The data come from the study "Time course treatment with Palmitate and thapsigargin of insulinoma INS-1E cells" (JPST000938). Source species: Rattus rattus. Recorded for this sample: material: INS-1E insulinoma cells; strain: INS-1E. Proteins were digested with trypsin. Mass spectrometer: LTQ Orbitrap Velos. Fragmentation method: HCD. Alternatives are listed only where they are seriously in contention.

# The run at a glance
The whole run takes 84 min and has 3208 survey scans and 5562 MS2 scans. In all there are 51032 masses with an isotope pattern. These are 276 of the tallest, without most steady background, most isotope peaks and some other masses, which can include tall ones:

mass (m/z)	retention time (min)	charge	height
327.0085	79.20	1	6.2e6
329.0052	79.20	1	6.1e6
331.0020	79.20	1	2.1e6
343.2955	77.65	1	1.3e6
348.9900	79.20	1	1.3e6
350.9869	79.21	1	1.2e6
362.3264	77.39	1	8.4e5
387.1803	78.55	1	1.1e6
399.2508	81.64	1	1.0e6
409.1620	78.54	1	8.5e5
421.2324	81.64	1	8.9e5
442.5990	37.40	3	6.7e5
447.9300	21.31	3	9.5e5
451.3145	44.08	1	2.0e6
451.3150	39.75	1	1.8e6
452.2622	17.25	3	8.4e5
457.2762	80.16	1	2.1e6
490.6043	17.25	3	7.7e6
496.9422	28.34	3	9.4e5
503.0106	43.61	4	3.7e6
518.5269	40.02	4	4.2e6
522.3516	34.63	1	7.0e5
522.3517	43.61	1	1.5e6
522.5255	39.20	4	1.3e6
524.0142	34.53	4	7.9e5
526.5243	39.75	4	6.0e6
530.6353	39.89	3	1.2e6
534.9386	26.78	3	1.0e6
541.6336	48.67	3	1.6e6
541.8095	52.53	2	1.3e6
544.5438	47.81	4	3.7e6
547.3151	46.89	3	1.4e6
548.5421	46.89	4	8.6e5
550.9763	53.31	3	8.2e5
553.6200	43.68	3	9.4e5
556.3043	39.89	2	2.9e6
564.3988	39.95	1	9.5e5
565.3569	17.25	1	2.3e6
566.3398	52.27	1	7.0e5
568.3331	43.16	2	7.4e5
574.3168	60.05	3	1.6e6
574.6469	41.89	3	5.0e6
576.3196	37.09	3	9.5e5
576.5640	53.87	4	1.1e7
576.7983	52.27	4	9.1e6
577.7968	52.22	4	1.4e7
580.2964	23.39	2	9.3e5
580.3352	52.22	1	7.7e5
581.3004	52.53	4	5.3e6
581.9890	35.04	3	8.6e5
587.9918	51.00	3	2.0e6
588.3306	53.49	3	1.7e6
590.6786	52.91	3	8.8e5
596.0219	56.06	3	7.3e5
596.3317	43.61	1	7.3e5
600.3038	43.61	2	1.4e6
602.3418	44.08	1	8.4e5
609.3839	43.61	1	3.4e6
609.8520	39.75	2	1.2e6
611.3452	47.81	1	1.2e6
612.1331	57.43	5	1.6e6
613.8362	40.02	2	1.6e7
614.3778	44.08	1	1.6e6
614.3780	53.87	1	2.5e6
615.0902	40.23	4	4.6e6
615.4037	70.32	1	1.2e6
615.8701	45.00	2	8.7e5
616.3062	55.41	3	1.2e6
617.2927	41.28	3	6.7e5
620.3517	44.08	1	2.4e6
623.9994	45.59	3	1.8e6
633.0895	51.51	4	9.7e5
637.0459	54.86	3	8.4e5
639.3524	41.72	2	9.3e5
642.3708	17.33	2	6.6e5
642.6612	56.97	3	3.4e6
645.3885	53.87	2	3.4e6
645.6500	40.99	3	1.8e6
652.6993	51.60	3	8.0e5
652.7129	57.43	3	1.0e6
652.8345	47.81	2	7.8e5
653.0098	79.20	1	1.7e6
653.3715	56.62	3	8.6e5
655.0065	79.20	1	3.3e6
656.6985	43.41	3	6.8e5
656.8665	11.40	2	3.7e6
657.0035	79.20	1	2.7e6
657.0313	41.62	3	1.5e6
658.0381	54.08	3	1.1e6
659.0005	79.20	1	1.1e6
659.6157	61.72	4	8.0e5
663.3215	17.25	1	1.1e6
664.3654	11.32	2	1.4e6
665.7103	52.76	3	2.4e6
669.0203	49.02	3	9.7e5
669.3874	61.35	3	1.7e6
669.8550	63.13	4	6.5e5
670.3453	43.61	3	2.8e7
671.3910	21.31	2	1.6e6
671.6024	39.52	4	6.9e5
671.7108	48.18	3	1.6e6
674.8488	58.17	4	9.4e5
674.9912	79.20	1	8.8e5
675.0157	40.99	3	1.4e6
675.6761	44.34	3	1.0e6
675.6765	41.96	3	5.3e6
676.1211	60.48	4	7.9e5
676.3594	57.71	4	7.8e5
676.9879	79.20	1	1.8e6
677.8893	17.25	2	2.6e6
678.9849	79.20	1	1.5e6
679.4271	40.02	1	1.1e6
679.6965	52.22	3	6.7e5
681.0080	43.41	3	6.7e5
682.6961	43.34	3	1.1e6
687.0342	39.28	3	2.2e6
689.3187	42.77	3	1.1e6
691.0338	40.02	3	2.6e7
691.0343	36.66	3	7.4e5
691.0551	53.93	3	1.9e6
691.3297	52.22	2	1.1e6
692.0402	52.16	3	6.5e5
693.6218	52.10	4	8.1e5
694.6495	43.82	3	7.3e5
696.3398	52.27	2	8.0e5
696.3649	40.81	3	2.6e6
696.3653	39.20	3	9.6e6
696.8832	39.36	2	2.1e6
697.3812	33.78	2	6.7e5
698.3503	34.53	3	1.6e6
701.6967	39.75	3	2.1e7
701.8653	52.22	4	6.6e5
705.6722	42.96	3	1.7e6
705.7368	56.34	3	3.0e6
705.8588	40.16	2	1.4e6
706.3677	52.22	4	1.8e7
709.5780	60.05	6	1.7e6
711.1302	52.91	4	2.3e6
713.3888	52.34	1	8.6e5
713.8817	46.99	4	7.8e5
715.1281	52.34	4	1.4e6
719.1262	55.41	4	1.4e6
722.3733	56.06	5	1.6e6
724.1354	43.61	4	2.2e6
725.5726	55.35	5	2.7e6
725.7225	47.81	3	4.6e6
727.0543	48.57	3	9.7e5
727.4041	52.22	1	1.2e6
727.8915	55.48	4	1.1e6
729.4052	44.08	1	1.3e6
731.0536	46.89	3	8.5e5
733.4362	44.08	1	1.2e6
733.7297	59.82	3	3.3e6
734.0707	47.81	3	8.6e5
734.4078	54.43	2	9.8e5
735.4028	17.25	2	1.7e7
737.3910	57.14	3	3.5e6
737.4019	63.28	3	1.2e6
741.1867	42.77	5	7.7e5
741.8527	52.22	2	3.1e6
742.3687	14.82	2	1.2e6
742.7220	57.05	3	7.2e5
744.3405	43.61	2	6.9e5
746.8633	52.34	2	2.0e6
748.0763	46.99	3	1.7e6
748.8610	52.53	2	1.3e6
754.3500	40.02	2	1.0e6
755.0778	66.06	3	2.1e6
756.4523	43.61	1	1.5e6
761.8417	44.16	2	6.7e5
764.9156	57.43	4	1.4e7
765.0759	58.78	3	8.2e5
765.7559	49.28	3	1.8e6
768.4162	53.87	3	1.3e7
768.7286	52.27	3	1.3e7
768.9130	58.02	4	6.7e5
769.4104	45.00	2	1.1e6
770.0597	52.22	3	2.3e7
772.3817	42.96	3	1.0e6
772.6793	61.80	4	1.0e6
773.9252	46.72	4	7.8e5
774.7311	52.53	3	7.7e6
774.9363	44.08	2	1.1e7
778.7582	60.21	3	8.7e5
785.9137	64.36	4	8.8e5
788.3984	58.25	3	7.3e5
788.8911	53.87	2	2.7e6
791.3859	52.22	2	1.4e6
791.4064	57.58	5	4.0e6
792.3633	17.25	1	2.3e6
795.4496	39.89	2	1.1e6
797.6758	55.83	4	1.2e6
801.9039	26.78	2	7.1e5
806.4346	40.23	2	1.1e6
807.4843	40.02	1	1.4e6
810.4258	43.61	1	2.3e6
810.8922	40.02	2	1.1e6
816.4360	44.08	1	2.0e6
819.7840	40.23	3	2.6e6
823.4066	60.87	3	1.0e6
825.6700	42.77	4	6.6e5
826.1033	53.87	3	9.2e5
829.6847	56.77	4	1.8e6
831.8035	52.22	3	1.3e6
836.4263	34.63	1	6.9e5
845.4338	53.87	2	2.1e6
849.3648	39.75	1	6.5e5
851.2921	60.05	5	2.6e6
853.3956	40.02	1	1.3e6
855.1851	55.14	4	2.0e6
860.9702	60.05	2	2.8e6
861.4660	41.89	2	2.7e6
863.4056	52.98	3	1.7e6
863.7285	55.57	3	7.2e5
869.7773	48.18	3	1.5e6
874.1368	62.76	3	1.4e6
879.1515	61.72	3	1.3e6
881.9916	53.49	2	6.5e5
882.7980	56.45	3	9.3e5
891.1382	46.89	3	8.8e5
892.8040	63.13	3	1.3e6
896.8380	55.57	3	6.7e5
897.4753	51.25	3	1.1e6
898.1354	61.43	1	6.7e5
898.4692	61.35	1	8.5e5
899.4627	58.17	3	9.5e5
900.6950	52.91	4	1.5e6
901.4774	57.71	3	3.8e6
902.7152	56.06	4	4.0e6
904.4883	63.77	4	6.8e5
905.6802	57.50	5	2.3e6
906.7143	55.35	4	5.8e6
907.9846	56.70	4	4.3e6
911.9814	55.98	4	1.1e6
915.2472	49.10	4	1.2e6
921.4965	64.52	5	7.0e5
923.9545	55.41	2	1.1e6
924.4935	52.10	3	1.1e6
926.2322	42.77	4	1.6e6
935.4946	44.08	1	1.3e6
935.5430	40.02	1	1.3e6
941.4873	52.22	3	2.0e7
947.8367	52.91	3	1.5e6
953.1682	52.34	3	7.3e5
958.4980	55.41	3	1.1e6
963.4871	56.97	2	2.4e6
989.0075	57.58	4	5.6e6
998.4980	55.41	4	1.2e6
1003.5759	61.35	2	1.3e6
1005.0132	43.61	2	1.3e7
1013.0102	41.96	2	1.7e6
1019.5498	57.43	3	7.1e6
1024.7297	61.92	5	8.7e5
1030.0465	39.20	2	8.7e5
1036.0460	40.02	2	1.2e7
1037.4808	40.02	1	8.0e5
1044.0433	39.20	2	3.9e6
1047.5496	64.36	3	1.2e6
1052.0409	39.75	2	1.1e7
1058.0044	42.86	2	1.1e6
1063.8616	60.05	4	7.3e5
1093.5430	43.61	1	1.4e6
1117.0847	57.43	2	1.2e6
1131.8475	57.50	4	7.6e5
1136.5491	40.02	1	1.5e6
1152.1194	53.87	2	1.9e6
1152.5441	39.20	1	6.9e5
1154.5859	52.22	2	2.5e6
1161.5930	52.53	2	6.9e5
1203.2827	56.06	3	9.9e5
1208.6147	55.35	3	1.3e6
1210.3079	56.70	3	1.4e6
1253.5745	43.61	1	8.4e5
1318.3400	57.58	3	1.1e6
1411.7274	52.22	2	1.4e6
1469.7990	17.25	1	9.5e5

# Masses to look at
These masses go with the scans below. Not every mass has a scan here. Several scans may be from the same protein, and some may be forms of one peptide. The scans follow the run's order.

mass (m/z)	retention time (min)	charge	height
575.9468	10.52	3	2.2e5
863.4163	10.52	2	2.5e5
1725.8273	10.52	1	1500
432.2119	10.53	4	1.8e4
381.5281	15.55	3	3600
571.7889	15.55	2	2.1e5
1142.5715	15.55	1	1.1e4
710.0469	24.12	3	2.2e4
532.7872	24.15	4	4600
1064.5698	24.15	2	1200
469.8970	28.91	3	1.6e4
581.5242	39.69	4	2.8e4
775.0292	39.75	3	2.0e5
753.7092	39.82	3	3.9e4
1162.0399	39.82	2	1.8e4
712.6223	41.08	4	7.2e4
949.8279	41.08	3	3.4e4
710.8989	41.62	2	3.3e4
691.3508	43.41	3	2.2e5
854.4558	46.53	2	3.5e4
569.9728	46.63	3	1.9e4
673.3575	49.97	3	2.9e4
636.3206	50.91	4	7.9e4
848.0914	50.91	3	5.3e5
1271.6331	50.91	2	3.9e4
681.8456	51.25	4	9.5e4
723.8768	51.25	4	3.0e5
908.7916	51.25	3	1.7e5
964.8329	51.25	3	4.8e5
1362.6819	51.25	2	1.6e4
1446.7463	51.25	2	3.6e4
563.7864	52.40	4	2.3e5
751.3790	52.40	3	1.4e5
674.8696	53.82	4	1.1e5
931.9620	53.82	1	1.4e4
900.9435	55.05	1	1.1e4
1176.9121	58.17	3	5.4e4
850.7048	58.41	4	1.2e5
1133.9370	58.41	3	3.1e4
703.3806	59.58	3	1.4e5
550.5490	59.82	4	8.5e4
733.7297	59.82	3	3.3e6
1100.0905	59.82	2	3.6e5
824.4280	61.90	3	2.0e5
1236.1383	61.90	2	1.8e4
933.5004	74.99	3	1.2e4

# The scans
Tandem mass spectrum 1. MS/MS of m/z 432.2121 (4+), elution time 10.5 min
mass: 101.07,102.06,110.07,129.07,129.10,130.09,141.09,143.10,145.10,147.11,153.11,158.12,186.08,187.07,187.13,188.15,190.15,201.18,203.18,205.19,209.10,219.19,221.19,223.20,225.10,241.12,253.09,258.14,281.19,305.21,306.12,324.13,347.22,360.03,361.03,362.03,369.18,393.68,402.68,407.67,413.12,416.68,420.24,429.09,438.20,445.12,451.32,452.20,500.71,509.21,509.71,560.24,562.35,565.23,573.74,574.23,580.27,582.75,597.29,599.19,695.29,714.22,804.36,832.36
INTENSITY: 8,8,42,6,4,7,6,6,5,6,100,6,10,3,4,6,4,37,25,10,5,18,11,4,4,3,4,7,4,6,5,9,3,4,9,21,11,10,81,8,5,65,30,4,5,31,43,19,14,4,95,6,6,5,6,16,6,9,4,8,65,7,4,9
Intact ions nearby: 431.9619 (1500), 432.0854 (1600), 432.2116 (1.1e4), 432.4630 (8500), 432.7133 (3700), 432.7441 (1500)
Suggested sequence: (+304.21)-DC(+57.02)DHADEQK(+304.21)
Estimated probability: 0.99
Matched peaks: immonium Q (101.07); immonium E (102.06); immonium H (110.07); internal-AD (187.07); internal-HA (209.10); internal-DH-CO (225.10); internal-DH (253.09); cleaved tag (305.21); internal-DHA (324.13); b4-H2O++ (407.67); internal-C(+57.02)DH (413.12); b4++ (416.68); b1 (420.24); y1 (451.32); b5++ (452.20); b6-H2O++ (500.71); b6++ (509.71); y2-NH3 (562.35); b7-H2O++ (565.23); b7++ (574.23); b2 (580.27); b3 (695.29); a4 (804.36); b4 (832.36)

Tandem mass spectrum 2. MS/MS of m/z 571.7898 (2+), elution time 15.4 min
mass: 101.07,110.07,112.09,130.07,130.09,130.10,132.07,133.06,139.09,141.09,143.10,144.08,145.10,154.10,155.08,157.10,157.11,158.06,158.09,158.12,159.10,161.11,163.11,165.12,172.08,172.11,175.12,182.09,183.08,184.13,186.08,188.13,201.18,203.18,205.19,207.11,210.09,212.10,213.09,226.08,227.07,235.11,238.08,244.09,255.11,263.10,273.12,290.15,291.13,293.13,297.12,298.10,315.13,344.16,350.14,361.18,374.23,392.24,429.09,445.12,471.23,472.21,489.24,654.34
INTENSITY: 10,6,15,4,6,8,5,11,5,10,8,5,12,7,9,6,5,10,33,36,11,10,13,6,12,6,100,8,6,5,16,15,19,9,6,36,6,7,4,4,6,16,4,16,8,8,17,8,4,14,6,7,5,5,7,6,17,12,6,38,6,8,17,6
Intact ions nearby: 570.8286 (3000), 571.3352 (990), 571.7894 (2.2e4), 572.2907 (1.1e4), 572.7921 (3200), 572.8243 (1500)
Suggested sequence: (+304.21)-SFDQADR
Estimated probability: 0.98
Matched peaks: immonium Q (101.07); immonium R-NH3 (112.09); y1-H2O (157.11); y1-NH3 (158.09); y1 (175.12); y2-NH3 (273.12); y2 (290.15); internal-DQA (315.13); y3-NH3 (344.16); y3 (361.18); b1 (392.24); y4-H2O (471.23); y4-NH3 (472.21); y4 (489.24); b3 (654.34)

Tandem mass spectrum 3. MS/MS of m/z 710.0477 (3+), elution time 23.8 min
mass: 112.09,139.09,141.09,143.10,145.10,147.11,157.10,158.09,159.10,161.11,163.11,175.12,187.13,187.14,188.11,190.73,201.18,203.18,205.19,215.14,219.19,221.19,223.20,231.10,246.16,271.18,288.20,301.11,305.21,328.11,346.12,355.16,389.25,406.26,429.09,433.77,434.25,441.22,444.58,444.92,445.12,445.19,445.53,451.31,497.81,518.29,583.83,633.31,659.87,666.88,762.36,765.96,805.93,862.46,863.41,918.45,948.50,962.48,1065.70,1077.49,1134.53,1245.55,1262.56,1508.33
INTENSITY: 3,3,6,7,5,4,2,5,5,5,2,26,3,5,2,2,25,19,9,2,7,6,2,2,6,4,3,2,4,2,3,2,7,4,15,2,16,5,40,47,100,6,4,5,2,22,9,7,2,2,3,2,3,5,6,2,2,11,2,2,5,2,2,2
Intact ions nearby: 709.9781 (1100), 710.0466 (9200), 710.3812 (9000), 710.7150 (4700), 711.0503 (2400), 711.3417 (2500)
Suggested sequence: (+304.21)-EK(+304.21)QGDVTEDETIR
Estimated probability: 0.99
Matched peaks: immonium R-NH3 (112.09); y1-NH3 (158.09); y1 (175.12); y2-NH3 (271.18); y2 (288.20); internal-QGD (301.11); cleaved tag (305.21); internal-TED-H2O (328.11); internal-TED (346.12); y3 (389.25); a1 (406.26); b2++ (433.77); b1 (434.25); internal-DVTE (445.19); b3++ (497.81); y4 (518.29); b5++ (583.83); y5 (633.31); y6 (762.36); b9++ (805.93); y7 (863.41); y8 (962.48); y9 (1077.49); y10 (1134.53); y11-NH3 (1245.55); y11 (1262.56)

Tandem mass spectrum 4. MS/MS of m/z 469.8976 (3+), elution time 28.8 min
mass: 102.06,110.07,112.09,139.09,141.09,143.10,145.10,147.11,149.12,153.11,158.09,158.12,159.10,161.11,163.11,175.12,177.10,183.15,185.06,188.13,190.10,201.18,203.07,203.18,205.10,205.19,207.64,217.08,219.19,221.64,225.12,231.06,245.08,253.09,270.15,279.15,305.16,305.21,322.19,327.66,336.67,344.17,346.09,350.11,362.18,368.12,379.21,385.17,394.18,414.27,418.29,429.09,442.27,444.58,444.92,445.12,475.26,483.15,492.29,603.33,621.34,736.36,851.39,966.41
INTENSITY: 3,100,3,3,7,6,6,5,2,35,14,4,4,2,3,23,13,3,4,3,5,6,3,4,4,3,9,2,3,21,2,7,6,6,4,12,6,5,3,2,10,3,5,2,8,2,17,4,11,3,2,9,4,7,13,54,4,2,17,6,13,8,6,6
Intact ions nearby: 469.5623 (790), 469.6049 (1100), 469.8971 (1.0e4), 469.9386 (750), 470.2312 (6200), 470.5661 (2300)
Suggested sequence: (+304.21)-HDDDELGFR
Estimated probability: 0.99
Matched peaks: immonium E (102.06); immonium H (110.07); immonium R-NH3 (112.09); y1-NH3 (158.09); y1 (175.12); internal-GF-CO (177.10); internal-DD-CO (203.07); internal-GF (205.10); internal-DE-CO (217.08); b1++ (221.64); internal-DD (231.06); internal-DE (245.08); b2-H2O++ (270.15); b2++ (279.15); y2-NH3 (305.16); cleaved tag (305.21); y2 (322.19); b3-H2O++ (327.66); b3++ (336.67); internal-DDD (346.09); y3-NH3 (362.18); y3 (379.21); b4-H2O++ (385.17); b4++ (394.18); a1 (414.27); b1 (442.27); y4-NH3 (475.26); y4 (492.29); y5-H2O (603.33); y5 (621.34); y6 (736.36); y7 (851.39); y8 (966.41)

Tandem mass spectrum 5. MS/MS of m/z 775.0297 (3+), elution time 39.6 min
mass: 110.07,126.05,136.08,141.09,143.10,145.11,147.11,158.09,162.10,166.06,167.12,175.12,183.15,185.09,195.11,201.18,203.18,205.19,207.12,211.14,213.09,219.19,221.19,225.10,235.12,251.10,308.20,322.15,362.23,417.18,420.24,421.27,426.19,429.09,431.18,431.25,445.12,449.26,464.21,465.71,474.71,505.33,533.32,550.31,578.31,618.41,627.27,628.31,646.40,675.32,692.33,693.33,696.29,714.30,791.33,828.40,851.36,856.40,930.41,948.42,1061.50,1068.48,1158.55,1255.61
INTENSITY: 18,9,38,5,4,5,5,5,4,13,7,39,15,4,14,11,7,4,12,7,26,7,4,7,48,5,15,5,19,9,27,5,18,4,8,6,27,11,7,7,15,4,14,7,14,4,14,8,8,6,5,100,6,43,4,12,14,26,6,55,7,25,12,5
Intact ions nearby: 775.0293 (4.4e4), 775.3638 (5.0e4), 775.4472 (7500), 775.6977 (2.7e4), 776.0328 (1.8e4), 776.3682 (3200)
Suggested sequence: (+304.21)-GSEDYPDPPLPHSYSSDR
Estimated probability: 0.99
Matched peaks: immonium H (110.07); immonium Y (136.08); y1-NH3 (158.09); internal-PP-CO (167.12); y1 (175.12); internal-PL-CO (183.15); internal-PD-CO (185.09); internal-PP (195.11); internal-PH-CO (207.12); internal-PL (211.14); internal-PD (213.09); internal-HS (225.10); internal-PH (235.12); internal-SY (251.10); internal-PPL (308.20); internal-PHS (322.15); b1 (362.23); y7-H2O++ (417.18); a2 (421.27); y7++ (426.19); b2-H2O (431.25); b2 (449.26); y4 (464.21); y8-H2O++ (465.71); y8++ (474.71); a3 (550.31); b3 (578.31); y5 (627.27); y11++ (628.31); b4-H2O (675.32); b4 (693.33); y6-H2O (696.29); y6 (714.30); a5 (828.40); y7 (851.36); b5 (856.40); y8 (948.42); y9 (1061.50); b7 (1068.48); y10 (1158.55); y11 (1255.61)

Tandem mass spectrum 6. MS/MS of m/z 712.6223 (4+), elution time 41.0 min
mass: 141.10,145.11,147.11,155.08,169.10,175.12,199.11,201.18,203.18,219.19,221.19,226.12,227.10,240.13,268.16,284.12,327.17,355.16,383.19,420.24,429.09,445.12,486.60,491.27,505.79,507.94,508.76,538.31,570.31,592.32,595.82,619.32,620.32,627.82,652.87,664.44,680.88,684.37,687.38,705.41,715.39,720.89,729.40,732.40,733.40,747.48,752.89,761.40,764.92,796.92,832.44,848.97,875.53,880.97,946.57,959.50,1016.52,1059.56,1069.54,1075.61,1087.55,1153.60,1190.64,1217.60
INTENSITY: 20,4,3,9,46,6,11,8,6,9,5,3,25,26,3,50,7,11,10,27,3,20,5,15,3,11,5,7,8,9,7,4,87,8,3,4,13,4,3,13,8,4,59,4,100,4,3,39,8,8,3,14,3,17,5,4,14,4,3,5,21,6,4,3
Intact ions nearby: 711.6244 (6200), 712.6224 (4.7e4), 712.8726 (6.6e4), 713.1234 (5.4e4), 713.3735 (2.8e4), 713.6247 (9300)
Suggested sequence: (+304.21)-DAELPEGAPAAPGIDEAQM(+15.99)GK(+304.21)R
Estimated probability: 0.99
Matched peaks: internal-AP-CO (141.10); internal-PG (155.08); internal-AP (169.10); y1 (175.12); internal-PE-CO (199.11); internal-GAP (226.12); internal-PE (227.10); internal-APA (240.13); internal-PGI (268.16); internal-PEG (284.12); internal-PEGA (355.16); internal-PGID (383.19); b1 (420.24); b2 (491.27); y6++ (505.79); y11+++ (507.94); y7-CH4SO++ (538.31); y7++ (570.31); a3 (592.32); y8-CH4SO++ (595.82); b3 (620.32); y8++ (627.82); y3 (664.44); y9++ (684.37); a4 (705.41); b4-H2O (715.39); y11-CH4SO++ (729.40); b4 (733.40); y4-CH4SO (747.48); y11-NH3++ (752.89); y11++ (761.40); y12-CH4SO++ (764.92); y12++ (796.92); y13++ (832.44); y14-CH4SO++ (848.97); y5-CH4SO (875.53); y14++ (880.97); y6-CH4SO (946.57); b6 (959.50); b7 (1016.52); a8 (1059.56); b8-H2O (1069.54); y7-CH4SO (1075.61); b8 (1087.55); y8-CH4SO (1190.64)

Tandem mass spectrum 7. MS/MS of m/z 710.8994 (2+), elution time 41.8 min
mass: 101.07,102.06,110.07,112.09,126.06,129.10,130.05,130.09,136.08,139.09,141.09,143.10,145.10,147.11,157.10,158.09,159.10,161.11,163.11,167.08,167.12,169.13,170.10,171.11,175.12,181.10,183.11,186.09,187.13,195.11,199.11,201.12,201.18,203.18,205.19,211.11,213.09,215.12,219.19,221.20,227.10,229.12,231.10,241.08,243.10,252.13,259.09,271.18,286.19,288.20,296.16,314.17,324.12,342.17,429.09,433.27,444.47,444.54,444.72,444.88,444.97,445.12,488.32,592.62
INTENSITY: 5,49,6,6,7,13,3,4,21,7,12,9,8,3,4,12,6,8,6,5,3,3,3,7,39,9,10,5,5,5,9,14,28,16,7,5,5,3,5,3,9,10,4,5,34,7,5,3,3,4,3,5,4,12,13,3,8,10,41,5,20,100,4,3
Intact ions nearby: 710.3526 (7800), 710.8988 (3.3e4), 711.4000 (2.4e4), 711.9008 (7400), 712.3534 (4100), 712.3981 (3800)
Suggested sequence: no reliable match

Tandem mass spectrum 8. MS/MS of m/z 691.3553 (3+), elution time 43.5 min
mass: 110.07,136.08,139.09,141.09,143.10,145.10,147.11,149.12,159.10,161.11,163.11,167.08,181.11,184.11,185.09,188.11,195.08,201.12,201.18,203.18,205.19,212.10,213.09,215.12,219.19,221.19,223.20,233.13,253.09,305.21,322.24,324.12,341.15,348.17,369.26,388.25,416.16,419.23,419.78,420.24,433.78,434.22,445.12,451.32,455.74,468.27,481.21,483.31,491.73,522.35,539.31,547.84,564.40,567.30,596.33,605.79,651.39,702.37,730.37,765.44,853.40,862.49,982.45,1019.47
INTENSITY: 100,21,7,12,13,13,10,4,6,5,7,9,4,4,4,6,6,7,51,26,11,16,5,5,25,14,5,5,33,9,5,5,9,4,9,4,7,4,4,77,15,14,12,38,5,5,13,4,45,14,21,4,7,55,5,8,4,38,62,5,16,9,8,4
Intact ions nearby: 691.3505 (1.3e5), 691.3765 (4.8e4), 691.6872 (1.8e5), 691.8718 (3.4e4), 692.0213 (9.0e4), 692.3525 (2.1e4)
Suggested sequence: (+304.21)-DFYHDLDPNEAK(+304.21)
Estimated probability: 0.99
Matched peaks: immonium H (110.07); immonium Y (136.08); internal-PN-CO (184.11); internal-DP-CO (185.09); internal-PN (212.10); internal-DP (213.09); internal-HD (253.09); cleaved tag (305.21); internal-PNE (341.15); internal-YHD (416.16); b1 (420.24); b4++ (434.22); y1 (451.32); internal-HDLD (481.21); b5++ (491.73); y2 (522.35); a2 (539.31); b2 (567.30); b7++ (605.79); y3 (651.39); a3 (702.37); b3 (730.37); y4 (765.44); y5 (862.49); b5 (982.45)

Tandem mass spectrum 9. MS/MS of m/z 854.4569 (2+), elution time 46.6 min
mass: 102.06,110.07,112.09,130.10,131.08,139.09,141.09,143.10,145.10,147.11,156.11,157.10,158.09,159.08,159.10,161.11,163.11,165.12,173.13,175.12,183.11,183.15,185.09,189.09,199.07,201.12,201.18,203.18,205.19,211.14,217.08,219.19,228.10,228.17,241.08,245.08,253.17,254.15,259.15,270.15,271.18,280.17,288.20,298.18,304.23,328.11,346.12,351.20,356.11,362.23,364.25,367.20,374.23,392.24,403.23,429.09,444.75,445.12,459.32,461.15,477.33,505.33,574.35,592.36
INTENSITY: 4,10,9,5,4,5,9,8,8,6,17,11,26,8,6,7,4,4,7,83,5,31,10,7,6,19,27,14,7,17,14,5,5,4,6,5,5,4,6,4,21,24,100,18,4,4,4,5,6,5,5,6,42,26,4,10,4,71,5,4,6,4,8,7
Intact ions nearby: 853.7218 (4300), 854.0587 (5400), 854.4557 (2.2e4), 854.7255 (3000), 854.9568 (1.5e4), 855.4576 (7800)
Suggested sequence: (+304.21)-SLSPLSASEEDLR
Estimated probability: 0.99
Matched peaks: immonium E (102.06); immonium R-NH3 (112.09); y1-NH3 (158.09); y1 (175.12); y2-NH3 (271.18); internal-LSP-H2O (280.17); y2 (288.20); internal-LSP (298.18); internal-SEE-H2O (328.11); internal-SEE (346.12); a1 (364.25); b1 (392.24); y3 (403.23); internal-SEED (461.15); a2 (477.33); b2 (505.33); b3-H2O (574.35); b3 (592.36)

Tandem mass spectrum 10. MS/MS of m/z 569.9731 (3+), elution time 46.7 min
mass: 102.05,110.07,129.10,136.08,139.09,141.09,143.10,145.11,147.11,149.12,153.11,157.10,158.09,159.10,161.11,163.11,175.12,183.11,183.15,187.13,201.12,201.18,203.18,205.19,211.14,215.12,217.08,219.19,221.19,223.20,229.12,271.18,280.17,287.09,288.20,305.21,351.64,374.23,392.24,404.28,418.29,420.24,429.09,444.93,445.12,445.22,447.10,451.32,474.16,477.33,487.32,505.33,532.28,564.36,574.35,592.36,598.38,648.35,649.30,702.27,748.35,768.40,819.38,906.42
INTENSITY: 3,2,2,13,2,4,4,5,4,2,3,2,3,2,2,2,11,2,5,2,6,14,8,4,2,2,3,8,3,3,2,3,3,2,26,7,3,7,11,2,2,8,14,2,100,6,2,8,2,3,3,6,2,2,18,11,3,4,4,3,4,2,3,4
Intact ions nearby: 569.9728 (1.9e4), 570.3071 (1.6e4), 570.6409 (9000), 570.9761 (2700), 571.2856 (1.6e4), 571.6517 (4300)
The same neutral mass as scan 9, in a different charge state and at about the same time. Shared peaks include scan 9's b1, b2, b3, y1 and y2.
Suggested sequence: (+304.21)-SLSPLSASEEDLR
Estimated probability: 0.99
Matched peaks: immonium E (102.05); y1-NH3 (158.09); y1 (175.12); y2-NH3 (271.18); y2 (288.20); cleaved tag (305.21); b1 (392.24); a2 (477.33); b2-H2O (487.32); b2 (505.33); y4 (532.28); a3 (564.36); b3-H2O (574.35); b3 (592.36); y6 (748.35); y7 (819.38); y8 (906.42)

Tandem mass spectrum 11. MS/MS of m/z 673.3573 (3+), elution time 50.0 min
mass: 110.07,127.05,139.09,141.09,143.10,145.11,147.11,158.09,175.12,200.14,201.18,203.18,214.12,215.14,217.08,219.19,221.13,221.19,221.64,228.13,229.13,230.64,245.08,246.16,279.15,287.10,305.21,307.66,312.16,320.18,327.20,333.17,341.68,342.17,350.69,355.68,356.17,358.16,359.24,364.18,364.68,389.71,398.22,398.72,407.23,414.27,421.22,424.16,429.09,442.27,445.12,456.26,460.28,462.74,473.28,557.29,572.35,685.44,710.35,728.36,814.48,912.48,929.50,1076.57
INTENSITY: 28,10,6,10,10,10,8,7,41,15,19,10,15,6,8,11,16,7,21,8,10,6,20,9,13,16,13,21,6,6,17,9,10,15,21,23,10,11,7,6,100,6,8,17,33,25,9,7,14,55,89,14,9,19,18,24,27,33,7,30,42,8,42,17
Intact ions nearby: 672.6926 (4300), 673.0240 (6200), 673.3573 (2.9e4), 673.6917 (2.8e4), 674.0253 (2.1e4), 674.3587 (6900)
Suggested sequence: (+304.21)-HN(+0.98)GNITFDEIVNIAR
Estimated probability: 0.99
Matched peaks: immonium H (110.07); y1-NH3 (158.09); y1 (175.12); internal-NI-CO (200.14); internal-VN (214.12); internal-IT (215.14); internal-DE-CO (217.08); b1++ (221.64); internal-NI (228.13); y2-NH3 (229.13); internal-DE (245.08); y2 (246.16); b2++ (279.15); internal-N(+0.98)GN (287.10); cleaved tag (305.21); b3++ (307.66); internal-IVN (327.20); b4-H2O++ (355.68); b4-NH3++ (356.17); internal-DEI (358.16); y3 (359.24); b4++ (364.68); a1 (414.27); b5++ (421.22); b1 (442.27); y4-NH3 (456.26); b6-H2O++ (462.74); y4 (473.28); b2 (557.29); y5 (572.35); y6 (685.44); b4-H2O (710.35); b4 (728.36); y7 (814.48); y8-NH3 (912.48); y8 (929.50); y9 (1076.57)

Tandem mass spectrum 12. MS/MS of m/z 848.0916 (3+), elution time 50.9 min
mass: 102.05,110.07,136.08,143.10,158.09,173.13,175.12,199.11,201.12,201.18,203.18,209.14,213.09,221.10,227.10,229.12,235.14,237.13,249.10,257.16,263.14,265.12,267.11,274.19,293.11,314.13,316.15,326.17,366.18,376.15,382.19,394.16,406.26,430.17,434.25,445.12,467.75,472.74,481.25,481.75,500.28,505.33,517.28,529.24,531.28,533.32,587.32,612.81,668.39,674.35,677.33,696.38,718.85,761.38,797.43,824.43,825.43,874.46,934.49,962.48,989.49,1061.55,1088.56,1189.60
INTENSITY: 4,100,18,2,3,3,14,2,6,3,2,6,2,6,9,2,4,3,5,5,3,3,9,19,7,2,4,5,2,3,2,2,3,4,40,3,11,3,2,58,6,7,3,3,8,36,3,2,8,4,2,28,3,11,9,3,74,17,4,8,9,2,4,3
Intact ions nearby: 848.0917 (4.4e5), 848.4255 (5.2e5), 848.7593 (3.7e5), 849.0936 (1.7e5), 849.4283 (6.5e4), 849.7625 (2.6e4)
Suggested sequence: (+304.21)-EVYEHVYETVDISSSPEVR
Estimated probability: 0.99
Matched peaks: immonium E (102.05); immonium H (110.07); immonium Y (136.08); y1-NH3 (158.09); internal-TV-CO (173.13); y1 (175.12); internal-PE-CO (199.11); internal-TV (201.12); internal-HV-CO (209.14); internal-PE (227.10); internal-DI (229.12); internal-VY-CO (235.14); internal-HV (237.13); internal-EH-H2O (249.10); y2-NH3 (257.16); internal-VY (263.14); internal-YE-CO (265.12); internal-EH (267.11); y2 (274.19); internal-YE (293.11); internal-SPE (314.13); internal-TVD (316.15); internal-PEV (326.17); internal-EHV (366.18); internal-YET-H2O (376.15); internal-YET (394.16); a1 (406.26); internal-YEH (430.17); b1 (434.25); b5-H2O++ (472.74); b5++ (481.75); y4 (500.28); a2 (505.33); internal-VYEH (529.24); b6++ (531.28); b2 (533.32); y5 (587.32); b7++ (612.81); a3 (668.39); y6 (674.35); b8++ (677.33); b3 (696.38); b9-H2O++ (718.85); y7 (761.38); a4 (797.43); b4 (825.43); y8 (874.46); a5 (934.49); b5 (962.48); y9 (989.49); b6 (1061.55); y10 (1088.56); y11 (1189.60)

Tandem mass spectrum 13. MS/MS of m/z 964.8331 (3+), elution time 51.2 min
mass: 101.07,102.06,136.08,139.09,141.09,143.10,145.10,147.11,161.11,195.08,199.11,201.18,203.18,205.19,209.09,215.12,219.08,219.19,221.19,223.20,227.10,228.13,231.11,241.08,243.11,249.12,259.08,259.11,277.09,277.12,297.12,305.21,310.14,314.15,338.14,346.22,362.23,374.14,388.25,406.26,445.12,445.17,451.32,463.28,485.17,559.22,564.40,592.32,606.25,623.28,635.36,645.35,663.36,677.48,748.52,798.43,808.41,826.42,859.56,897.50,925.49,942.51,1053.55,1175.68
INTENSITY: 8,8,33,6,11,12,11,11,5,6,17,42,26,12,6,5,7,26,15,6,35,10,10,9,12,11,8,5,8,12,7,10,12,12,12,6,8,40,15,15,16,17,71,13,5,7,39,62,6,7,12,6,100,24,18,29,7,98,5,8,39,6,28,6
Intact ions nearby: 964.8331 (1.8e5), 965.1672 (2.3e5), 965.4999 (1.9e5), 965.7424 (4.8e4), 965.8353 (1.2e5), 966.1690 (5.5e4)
Suggested sequence: (+304.21)-TGEAYVQFEEPEM(+15.99)ANQALLK(+304.21)
Estimated probability: 0.99
Matched peaks: immonium Q (101.07); immonium E (102.06); immonium Y (136.08); internal-EP-CO (199.11); internal-EP-H2O (209.09); internal-M(+15.99)A (219.08); internal-EP (227.10); internal-VQ (228.13); internal-NQ (243.11); internal-FE-CO (249.12); internal-FE-H2O (259.11); internal-EM(+15.99) (277.09); internal-FE (277.12); cleaved tag (305.21); internal-ANQ (314.15); internal-PEM(+15.99) (374.14); b1 (406.26); internal-PEM(+15.99)A (445.17); y1 (451.32); b2 (463.28); internal-PEM(+15.99)AN (559.22); y2 (564.40); b3 (592.32); a4 (635.36); b4-H2O (645.35); b4 (663.36); y3 (677.48); y4 (748.52); a5 (798.43); b5-H2O (808.41); b5 (826.42); y5-NH3 (859.56); a6 (897.50); b6 (925.49); b7 (1053.55)

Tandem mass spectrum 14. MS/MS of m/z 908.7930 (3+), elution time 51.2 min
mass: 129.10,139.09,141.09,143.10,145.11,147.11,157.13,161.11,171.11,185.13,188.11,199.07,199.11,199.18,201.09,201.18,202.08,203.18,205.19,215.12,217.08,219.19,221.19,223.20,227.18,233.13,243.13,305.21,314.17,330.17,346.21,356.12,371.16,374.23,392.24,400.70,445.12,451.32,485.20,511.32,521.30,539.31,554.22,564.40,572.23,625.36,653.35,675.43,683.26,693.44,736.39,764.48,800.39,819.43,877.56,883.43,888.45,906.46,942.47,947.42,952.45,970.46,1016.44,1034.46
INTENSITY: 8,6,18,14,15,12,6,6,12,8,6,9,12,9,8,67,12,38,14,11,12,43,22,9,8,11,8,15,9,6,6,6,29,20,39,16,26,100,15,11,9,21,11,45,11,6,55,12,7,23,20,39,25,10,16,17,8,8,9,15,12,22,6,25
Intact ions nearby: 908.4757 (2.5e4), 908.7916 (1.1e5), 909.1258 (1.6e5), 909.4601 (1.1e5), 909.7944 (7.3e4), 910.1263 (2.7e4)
Suggested sequence: (+304.21)-SFNM(+15.99)M(+15.99)SPTGDNSELLAEIK(+304.21)
Estimated probability: 0.99
Matched peaks: internal-LA-CO (157.13); internal-PT-CO (171.11); internal-LA (185.13); internal-SE-H2O (199.07); internal-PT (199.11); internal-LL-CO (199.18); internal-AE (201.09); internal-NS (202.08); internal-SE (217.08); internal-LL (227.18); internal-EL (243.13); cleaved tag (305.21); internal-LAE (314.17); internal-SEL (330.17); internal-PTGD (371.16); y4-NH3++ (374.23); b1 (392.24); y1 (451.32); internal-PTGDN (485.20); a2 (511.32); b2-H2O (521.30); b2 (539.31); y2 (564.40); internal-PTGDNS (572.23); a3 (625.36); b3 (653.35); y3-H2O (675.43); y3 (693.44); b4-CH4SO (736.39); y4 (764.48); b4 (800.39); y5 (877.56); b5-CH4SO (883.43); b5 (947.42); b6-CH4SO (970.46); b6-H2O (1016.44); b6 (1034.46)

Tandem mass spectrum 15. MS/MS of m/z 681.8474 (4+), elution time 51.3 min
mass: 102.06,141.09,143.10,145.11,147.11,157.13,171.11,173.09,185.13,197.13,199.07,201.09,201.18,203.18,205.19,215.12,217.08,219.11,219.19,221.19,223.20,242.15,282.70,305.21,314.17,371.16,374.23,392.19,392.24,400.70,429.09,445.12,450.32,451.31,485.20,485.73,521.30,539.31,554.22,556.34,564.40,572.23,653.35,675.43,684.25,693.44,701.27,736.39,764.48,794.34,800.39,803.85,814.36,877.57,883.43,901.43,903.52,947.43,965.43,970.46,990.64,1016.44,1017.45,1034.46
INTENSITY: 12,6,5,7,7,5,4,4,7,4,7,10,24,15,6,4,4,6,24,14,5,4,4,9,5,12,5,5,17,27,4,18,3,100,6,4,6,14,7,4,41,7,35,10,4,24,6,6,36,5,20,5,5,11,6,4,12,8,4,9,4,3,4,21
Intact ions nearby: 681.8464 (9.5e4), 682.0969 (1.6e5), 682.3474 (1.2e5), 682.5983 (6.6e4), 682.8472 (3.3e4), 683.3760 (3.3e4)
Same neutral mass as scan 14, in a different charge state and at about the same time. Recurring here: that scan's b4, b5, b6, y1, y2, y3, y4 and y5.
Suggested sequence: (+304.21)-SFNM(+15.99)M(+15.99)SPTGDNSELLAEIK(+304.21)
Estimated probability: 0.99
Matched peaks: immonium E (102.06); internal-LA-CO (157.13); internal-AE-CO (173.09); internal-LA (185.13); internal-SE-H2O (199.07); internal-AE (201.09); internal-SE (217.08); y2++ (282.70); cleaved tag (305.21); internal-LAE (314.17); internal-PTGD (371.16); y4-NH3++ (374.23); b1 (392.24); y1 (451.31); internal-PTGDN (485.20); b2-H2O (521.30); b2 (539.31); y2 (564.40); internal-PTGDNS (572.23); b3 (653.35); y3-H2O (675.43); y3 (693.44); b4-CH4SO (736.39); y4 (764.48); b4 (800.39); y5 (877.57); b5-CH4SO (883.43); b5 (947.43); b6-CH4SO (970.46); y6 (990.64); b6-H2O (1016.44); b6-H2O 13C (1017.45); b6 (1034.46)

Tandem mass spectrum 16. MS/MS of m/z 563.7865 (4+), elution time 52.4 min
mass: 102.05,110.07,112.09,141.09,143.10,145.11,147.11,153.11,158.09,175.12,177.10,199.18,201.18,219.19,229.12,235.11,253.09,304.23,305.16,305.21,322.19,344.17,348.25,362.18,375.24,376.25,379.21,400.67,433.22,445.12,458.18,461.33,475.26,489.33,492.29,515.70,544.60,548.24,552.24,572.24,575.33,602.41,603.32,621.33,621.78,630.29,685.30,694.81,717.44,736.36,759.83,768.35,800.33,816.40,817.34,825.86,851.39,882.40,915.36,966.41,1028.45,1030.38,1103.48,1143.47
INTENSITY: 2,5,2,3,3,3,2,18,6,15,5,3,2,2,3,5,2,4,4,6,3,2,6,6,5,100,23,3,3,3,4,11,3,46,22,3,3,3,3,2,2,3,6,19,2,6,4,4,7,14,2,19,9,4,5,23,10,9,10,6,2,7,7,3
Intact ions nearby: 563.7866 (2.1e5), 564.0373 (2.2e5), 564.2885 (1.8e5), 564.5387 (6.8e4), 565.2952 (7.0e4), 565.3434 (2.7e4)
Against scan 4, the neutral mass is about 844.45 Da heavier. Shared peaks include scan 4's y1, y2, y3, y4, y5, y6, y7 and y8. Moved by the same mass, divided by the ion's charge: scan 4's b4++ to 816.40 (b11++ here).
Suggested sequence: (+304.21)-ALLDFERHDDDELGFR
Estimated probability: 0.99
Matched peaks: immonium E (102.05); immonium H (110.07); immonium R-NH3 (112.09); y1-NH3 (158.09); y1 (175.12); internal-LD (229.12); internal-HD (253.09); y2-NH3 (305.16); cleaved tag (305.21); y2 (322.19); a1 (348.25); y3-NH3 (362.18); b1 (376.25); y3 (379.21); internal-FER (433.22); a2 (461.33); y4-NH3 (475.26); b2 (489.33); y4 (492.29); b11+++ (544.60); internal-DFER (548.24); y9++ (552.24); b7++ (575.33); b3 (602.41); y5-H2O (603.32); y5 (621.33); y10-NH3++ (621.78); y10++ (630.29); y11++ (694.81); b4 (717.44); y6 (736.36); y12-NH3++ (759.83); y12++ (768.35); b11++ (816.40); y13-NH3++ (817.34); y13++ (825.86); y7 (851.39); y14++ (882.40); y8 (966.41); y9 (1103.48)

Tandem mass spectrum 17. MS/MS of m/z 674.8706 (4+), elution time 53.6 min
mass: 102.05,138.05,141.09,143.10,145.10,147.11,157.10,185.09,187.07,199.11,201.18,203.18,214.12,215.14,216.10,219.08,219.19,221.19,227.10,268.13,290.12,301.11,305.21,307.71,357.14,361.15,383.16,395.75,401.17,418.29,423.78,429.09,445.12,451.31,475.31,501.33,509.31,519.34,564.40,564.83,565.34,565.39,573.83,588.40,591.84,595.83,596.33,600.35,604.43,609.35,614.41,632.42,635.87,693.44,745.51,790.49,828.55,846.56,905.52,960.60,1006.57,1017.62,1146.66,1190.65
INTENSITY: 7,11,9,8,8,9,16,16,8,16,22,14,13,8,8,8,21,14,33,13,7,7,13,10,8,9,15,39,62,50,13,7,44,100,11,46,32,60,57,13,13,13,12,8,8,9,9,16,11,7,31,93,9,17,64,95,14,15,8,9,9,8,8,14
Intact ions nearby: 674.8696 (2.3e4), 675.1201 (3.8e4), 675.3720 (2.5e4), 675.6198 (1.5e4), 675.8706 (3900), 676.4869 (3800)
Suggested sequence: (+304.21)-LTILTNGEAAAM(+15.99)PSTDPELK(+304.21)
Estimated probability: 0.99
Matched peaks: immonium E (102.05); internal-PS-CO (157.10); internal-PS (185.09); internal-GE (187.07); internal-PE-CO (199.11); internal-AAA (214.12); internal-TI (215.14); internal-TN (216.10); internal-AM(+15.99) (219.08); internal-PE (227.10); internal-AAM(+15.99) (290.12); internal-NGE (301.11); cleaved tag (305.21); internal-AAAM(+15.99) (361.15); y4++ (395.75); internal-PSTD (401.17); b1 (418.29); y1 (451.31); b2-H2O (501.33); b2 (519.34); y2 (564.40); y8++ (595.83); y8++ 13C (596.33); a3 (604.43); b3-H2O (614.41); b3 (632.42); y3 (693.44); b4 (745.51); y4 (790.49); b5-H2O (828.55); b5 (846.56); y5 (905.52); b6 (960.60); y6 (1006.57); b7 (1017.62); b8 (1146.66); y8 (1190.65)

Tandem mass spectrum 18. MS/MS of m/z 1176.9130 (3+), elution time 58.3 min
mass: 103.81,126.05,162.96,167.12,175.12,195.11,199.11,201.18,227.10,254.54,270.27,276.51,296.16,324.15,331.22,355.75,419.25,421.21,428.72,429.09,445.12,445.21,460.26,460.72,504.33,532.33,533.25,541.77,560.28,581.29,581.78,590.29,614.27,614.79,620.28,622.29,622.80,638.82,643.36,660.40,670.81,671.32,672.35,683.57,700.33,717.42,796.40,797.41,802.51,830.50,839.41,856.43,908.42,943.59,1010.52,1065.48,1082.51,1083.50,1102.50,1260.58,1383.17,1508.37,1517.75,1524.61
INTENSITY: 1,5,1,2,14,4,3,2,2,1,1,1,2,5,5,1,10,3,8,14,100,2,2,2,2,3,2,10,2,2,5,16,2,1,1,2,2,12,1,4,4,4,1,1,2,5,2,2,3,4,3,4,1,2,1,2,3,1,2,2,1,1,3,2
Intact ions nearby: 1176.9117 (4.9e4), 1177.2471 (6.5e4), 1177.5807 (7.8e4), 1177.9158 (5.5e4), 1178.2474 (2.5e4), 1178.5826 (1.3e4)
Suggested sequence: not identified

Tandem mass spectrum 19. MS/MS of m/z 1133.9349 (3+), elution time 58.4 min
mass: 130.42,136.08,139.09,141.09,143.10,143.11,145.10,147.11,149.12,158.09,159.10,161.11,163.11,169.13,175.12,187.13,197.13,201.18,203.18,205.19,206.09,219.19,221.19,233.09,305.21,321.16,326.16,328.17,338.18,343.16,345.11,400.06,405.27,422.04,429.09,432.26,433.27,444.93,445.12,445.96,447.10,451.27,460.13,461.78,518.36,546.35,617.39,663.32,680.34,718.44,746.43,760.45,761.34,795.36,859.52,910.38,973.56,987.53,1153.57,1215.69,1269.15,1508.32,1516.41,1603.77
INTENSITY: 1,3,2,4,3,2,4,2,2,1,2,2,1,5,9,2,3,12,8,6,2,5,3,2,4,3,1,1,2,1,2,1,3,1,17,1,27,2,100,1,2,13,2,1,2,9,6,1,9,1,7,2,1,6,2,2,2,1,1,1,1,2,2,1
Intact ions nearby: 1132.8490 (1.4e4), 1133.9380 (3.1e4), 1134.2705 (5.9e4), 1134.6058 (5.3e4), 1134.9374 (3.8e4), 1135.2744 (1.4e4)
Suggested sequence: (+304.21)-QLAELNK(+304.21)NPVEGFSAGLIDDNDLYR
Estimated probability: 0.99
Matched peaks: immonium Y (136.08); y1-NH3 (158.09); y1 (175.12); cleaved tag (305.21); y2-NH3 (321.16); y2 (338.18); internal-NDL (343.16); internal-DDN (345.11); a1 (405.27); b1 (433.27); y3 (451.27); internal-DDND (460.13); a2 (518.36); b2 (546.35); b3 (617.39); y5-NH3 (663.32); y5 (680.34); a4 (718.44); b4 (746.43); b8++ (760.45); y6 (795.36); b5 (859.52); y7 (910.38); b6 (973.56)

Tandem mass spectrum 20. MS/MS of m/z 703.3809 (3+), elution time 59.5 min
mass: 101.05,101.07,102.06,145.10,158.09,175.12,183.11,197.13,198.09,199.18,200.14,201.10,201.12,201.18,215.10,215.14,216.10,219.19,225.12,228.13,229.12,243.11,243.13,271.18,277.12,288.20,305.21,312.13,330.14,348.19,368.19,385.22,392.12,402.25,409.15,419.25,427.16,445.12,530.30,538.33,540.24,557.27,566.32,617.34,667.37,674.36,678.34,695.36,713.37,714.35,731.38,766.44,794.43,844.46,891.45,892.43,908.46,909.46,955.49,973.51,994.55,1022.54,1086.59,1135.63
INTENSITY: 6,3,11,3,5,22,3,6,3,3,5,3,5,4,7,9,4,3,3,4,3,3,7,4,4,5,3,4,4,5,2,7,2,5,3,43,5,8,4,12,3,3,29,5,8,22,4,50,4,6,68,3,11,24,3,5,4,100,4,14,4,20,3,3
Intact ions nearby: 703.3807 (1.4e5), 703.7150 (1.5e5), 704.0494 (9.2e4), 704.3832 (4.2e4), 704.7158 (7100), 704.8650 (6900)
Suggested sequence: (+304.21)-NFEVDLLEIGGSQNLR
Estimated probability: 0.99
Matched peaks: immonium Q (101.07); immonium E (102.06); y1-NH3 (158.09); y1 (175.12); internal-SQ-H2O (198.09); internal-NL-CO (200.14); internal-EV-CO (201.12); internal-VD (215.10); internal-LE-CO (215.14); internal-SQ (216.10); internal-LE-H2O (225.12); internal-NL (228.13); internal-EV (229.12); internal-QN (243.11); internal-LE (243.13); y2-NH3 (271.18); internal-FE (277.12); y2 (288.20); cleaved tag (305.21); internal-SQN-H2O (312.13); internal-SQN (330.14); y3-NH3 (385.22); y3 (402.25); b1 (419.25); y4 (530.30); a2 (538.33); b2 (566.32); y5 (617.34); a3 (667.37); y6 (674.36); b3-NH3 (678.34); b3 (695.36); y7-H2O (713.37); y7-NH3 (714.35); y7 (731.38); a4 (766.44); b4 (794.43); y8 (844.46); b5-H2O (891.45); b5-NH3 (892.43); b5 (909.46); y9-H2O (955.49); y9 (973.51); a6 (994.55); b6 (1022.54); y10 (1086.59); b7 (1135.63)

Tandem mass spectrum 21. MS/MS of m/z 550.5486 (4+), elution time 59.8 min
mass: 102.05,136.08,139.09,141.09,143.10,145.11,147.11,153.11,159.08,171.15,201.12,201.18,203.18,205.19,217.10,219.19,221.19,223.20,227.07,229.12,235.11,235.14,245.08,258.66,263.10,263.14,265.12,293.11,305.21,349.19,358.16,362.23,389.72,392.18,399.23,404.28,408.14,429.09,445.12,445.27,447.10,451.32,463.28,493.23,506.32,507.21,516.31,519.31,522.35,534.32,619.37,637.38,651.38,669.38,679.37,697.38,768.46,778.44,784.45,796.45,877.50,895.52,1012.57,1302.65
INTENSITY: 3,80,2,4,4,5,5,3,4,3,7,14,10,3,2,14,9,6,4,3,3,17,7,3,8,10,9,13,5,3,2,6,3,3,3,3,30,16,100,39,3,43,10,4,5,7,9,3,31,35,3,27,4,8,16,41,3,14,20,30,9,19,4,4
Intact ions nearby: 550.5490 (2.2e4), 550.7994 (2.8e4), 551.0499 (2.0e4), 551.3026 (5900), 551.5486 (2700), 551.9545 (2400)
Suggested sequence: (+304.21)-GTAYVVYEDIFDAK(+304.21)
Estimated probability: 0.99
Matched peaks: immonium E (102.05); immonium Y (136.08); internal-DI-CO (201.12); internal-ED-H2O (227.07); internal-DI (229.12); internal-AY (235.11); internal-YV-CO (235.14); internal-ED (245.08); internal-FD (263.10); internal-YV (263.14); internal-YE-CO (265.12); internal-YE (293.11); cleaved tag (305.21); internal-EDI (358.16); b1 (362.23); internal-VYE (392.18); internal-YED (408.14); b2-H2O (445.27); y1 (451.32); b2 (463.28); a3 (506.32); internal-VYED (507.21); b3-H2O (516.31); y2 (522.35); b3 (534.32); y3-H2O (619.37); y3 (637.38); a4 (669.38); b4-H2O (679.37); b4 (697.38); a5 (768.46); b5-H2O (778.44); y4 (784.45); b5 (796.45); b6-H2O (877.50); b6 (895.52); y6 (1012.57); b9 (1302.65)

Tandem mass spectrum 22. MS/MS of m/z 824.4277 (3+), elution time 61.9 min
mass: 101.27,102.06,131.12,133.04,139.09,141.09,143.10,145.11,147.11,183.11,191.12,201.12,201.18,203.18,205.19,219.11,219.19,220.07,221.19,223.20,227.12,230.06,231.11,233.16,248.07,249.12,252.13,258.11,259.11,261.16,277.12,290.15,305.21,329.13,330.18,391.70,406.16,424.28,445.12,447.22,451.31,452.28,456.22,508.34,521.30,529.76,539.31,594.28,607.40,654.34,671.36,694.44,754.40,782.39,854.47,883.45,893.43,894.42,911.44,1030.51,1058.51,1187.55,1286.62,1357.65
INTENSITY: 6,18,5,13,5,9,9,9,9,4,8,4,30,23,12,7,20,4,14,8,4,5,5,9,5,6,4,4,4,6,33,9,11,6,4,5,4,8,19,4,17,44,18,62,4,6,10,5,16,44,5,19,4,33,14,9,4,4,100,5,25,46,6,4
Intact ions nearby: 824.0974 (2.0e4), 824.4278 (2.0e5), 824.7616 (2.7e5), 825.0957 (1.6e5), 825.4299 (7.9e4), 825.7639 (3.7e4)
Suggested sequence: (+304.21)-FSDQEFEVAFLC(+57.02)SVGK(+304.21)
Estimated probability: 0.99
Matched peaks: immonium E (102.06); immonium C(cam) (133.04); internal-AF-CO (191.12); internal-AF (219.11); internal-C(+57.02)S-CO (220.07); internal-C(+57.02)S-H2O (230.06); internal-FL-CO (233.16); internal-C(+57.02)S (248.07); internal-EF-CO (249.12); internal-QE (258.11); internal-EF-H2O (259.11); internal-FL (261.16); internal-EF (277.12); cleaved tag (305.21); internal-EFE (406.16); a1 (424.28); internal-FEVA (447.22); y1 (451.31); b1 (452.28); y2 (508.34); b2-H2O (521.30); b2 (539.31); y3 (607.40); b3 (654.34); y4 (694.44); a4 (754.40); b4 (782.39); y5 (854.47); a5 (883.45); b5-H2O (893.43); b5-NH3 (894.42); b5 (911.44); a6 (1030.51); b6 (1058.51); b7 (1187.55); b8 (1286.62); b9 (1357.65)

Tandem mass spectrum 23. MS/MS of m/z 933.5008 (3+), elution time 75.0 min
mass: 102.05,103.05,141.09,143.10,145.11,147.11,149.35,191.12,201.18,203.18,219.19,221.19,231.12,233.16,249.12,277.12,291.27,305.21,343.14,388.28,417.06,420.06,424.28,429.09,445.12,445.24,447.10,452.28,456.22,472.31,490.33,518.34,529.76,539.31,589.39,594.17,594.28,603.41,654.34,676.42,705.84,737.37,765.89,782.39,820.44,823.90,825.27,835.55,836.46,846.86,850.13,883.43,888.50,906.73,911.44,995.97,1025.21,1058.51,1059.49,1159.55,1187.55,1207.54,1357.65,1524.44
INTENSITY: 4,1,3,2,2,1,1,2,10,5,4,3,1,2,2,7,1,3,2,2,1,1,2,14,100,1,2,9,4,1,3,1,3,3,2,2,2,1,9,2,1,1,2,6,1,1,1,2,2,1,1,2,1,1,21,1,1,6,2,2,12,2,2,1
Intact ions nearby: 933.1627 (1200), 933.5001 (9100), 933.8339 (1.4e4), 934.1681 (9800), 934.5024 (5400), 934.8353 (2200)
Compared with scan 22, the neutral mass is about 327.22 Da heavier. Recurring here: scan 22's b1, b2, b3, b4, b5, b6, b7 and b9. Shifted by that mass: scan 22's y2 to 835.55 (y5 here).
Suggested sequence: (+304.21)-FSDQEFEVAFLC(+57.02)SVGK(+304.21)LLT
Estimated probability: 0.99
Matched peaks: y1-H2O (102.05); cleaved tag (305.21); b1 (452.28); b2 (539.31); internal-VGK(+304.21) (589.39); internal-GK(+304.21)L (603.41); b3 (654.34); internal-SVGK(+304.21) (676.42); b4 (782.39); y5 (835.55); a5 (883.43); b5 (911.44); b6 (1058.51); b6 13C (1059.49); a7 (1159.55); b7 (1187.55); b9 (1357.65)

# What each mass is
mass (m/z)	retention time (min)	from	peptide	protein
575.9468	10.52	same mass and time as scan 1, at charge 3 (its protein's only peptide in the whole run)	(+304.21)-DC(+57.02)DHADEQK(+304.21)	Cnbp (rests on one peptide)
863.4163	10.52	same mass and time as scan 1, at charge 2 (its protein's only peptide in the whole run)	(+304.21)-DC(+57.02)DHADEQK(+304.21)	Cnbp (rests on one peptide)
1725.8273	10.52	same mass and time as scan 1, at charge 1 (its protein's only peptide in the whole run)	(+304.21)-DC(+57.02)DHADEQK(+304.21)	Cnbp (rests on one peptide)
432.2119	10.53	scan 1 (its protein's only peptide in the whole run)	(+304.21)-DC(+57.02)DHADEQK(+304.21)	Cnbp (rests on one peptide)
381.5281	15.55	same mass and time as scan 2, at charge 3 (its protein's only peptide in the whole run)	(+304.21)-SFDQADR	Huwe1 (rests on one peptide)
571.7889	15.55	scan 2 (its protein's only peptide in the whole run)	(+304.21)-SFDQADR	Huwe1 (rests on one peptide)
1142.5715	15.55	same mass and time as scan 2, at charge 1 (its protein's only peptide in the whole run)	(+304.21)-SFDQADR	Huwe1 (rests on one peptide)
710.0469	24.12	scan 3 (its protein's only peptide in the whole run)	(+304.21)-EK(+304.21)QGDVTEDETIR	Vps36 (rests on one peptide)
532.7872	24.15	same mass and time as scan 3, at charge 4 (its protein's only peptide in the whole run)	(+304.21)-EK(+304.21)QGDVTEDETIR	Vps36 (rests on one peptide)
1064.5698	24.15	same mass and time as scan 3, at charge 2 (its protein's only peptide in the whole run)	(+304.21)-EK(+304.21)QGDVTEDETIR	Vps36 (rests on one peptide)
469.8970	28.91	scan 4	(+304.21)-HDDDELGFR	Sgsm3
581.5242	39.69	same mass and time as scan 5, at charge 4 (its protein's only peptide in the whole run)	(+304.21)-GSEDYPDPPLPHSYSSDR	Sorbs2 (rests on one peptide)
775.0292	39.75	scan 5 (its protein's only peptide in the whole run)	(+304.21)-GSEDYPDPPLPHSYSSDR	Sorbs2 (rests on one peptide)
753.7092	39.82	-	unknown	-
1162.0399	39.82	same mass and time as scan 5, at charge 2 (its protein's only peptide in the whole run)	(+304.21)-GSEDYPDPPLPHSYSSDR	Sorbs2 (rests on one peptide)
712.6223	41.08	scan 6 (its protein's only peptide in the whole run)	(+304.21)-DAELPEGAPAAPGIDEAQM(+15.99)GK(+304.21)R	Polr1a (rests on one peptide)
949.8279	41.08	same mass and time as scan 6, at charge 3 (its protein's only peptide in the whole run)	(+304.21)-DAELPEGAPAAPGIDEAQM(+15.99)GK(+304.21)R	Polr1a (rests on one peptide)
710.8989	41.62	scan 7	unknown	-
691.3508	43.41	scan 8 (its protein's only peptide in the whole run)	(+304.21)-DFYHDLDPNEAK(+304.21)	Hspa12a (rests on one peptide)
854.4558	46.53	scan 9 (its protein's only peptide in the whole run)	(+304.21)-SLSPLSASEEDLR	Pwwp3a (rests on one peptide)
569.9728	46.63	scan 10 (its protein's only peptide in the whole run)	(+304.21)-SLSPLSASEEDLR	Pwwp3a (rests on one peptide)
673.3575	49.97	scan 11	(+304.21)-HN(+0.98)GNITFDEIVNIAR	Rpl12
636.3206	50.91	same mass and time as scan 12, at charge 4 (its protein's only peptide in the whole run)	(+304.21)-EVYEHVYETVDISSSPEVR	Lin7c (rests on one peptide)
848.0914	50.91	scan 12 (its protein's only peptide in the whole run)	(+304.21)-EVYEHVYETVDISSSPEVR	Lin7c (rests on one peptide)
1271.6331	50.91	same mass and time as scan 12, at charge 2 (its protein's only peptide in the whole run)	(+304.21)-EVYEHVYETVDISSSPEVR	Lin7c (rests on one peptide)
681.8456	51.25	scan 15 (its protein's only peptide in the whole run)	(+304.21)-SFNM(+15.99)M(+15.99)SPTGDNSELLAEIK(+304.21)	Espn (rests on one peptide)
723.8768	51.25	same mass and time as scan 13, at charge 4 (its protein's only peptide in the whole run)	(+304.21)-TGEAYVQFEEPEM(+15.99)ANQALLK(+304.21)	Grsf1 (rests on one peptide)
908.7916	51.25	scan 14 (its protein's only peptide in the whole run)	(+304.21)-SFNM(+15.99)M(+15.99)SPTGDNSELLAEIK(+304.21)	Espn (rests on one peptide)
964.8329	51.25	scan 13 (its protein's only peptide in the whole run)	(+304.21)-TGEAYVQFEEPEM(+15.99)ANQALLK(+304.21)	Grsf1 (rests on one peptide)
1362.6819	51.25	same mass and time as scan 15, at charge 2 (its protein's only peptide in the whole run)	(+304.21)-SFNM(+15.99)M(+15.99)SPTGDNSELLAEIK(+304.21)	Espn (rests on one peptide)
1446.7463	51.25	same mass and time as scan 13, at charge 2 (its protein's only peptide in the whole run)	(+304.21)-TGEAYVQFEEPEM(+15.99)ANQALLK(+304.21)	Grsf1 (rests on one peptide)
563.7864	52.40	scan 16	(+304.21)-ALLDFERHDDDELGFR	Sgsm3
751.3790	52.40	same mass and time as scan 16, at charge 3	(+304.21)-ALLDFERHDDDELGFR	Sgsm3
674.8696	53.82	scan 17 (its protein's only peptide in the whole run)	(+304.21)-LTILTNGEAAAM(+15.99)PSTDPELK(+304.21)	Ddx18 (rests on one peptide)
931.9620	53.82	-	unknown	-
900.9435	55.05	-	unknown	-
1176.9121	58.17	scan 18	unknown	-
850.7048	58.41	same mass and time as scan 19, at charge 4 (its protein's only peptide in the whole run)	(+304.21)-QLAELNK(+304.21)NPVEGFSAGLIDDNDLYR	Ube2g1 (rests on one peptide)
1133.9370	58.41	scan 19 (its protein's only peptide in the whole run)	(+304.21)-QLAELNK(+304.21)NPVEGFSAGLIDDNDLYR	Ube2g1 (rests on one peptide)
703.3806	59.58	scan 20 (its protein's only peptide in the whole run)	(+304.21)-NFEVDLLEIGGSQNLR	Arl10 (rests on one peptide)
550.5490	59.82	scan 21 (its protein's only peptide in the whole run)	(+304.21)-GTAYVVYEDIFDAK(+304.21)	Sf3b6 (rests on one peptide)
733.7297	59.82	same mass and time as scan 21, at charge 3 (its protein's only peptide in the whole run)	(+304.21)-GTAYVVYEDIFDAK(+304.21)	Sf3b6 (rests on one peptide)
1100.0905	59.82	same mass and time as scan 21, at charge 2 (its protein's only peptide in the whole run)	(+304.21)-GTAYVVYEDIFDAK(+304.21)	Sf3b6 (rests on one peptide)
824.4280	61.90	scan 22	(+304.21)-FSDQEFEVAFLC(+57.02)SVGK(+304.21)	Alg11
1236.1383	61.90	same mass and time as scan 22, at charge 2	(+304.21)-FSDQEFEVAFLC(+57.02)SVGK(+304.21)	Alg11
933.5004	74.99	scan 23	(+304.21)-FSDQEFEVAFLC(+57.02)SVGK(+304.21)LLT	Alg11

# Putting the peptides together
- Scans 4 and 16: 2 peptides of Small G protein signaling modulator 3 (Sgsm3, Q6P6R7, Rattus norvegicus). These scans cover residues 486-501 of its 749 residues.
- Scans 22 and 23: 2 peptides of GDP-Man:Man(3)GlcNAc(2)-PP-Dol alpha-1,2-mannosyltransferase (Alg11, A6IW88, Rattus norvegicus). These scans cover residues 474-492 of its 492 residues.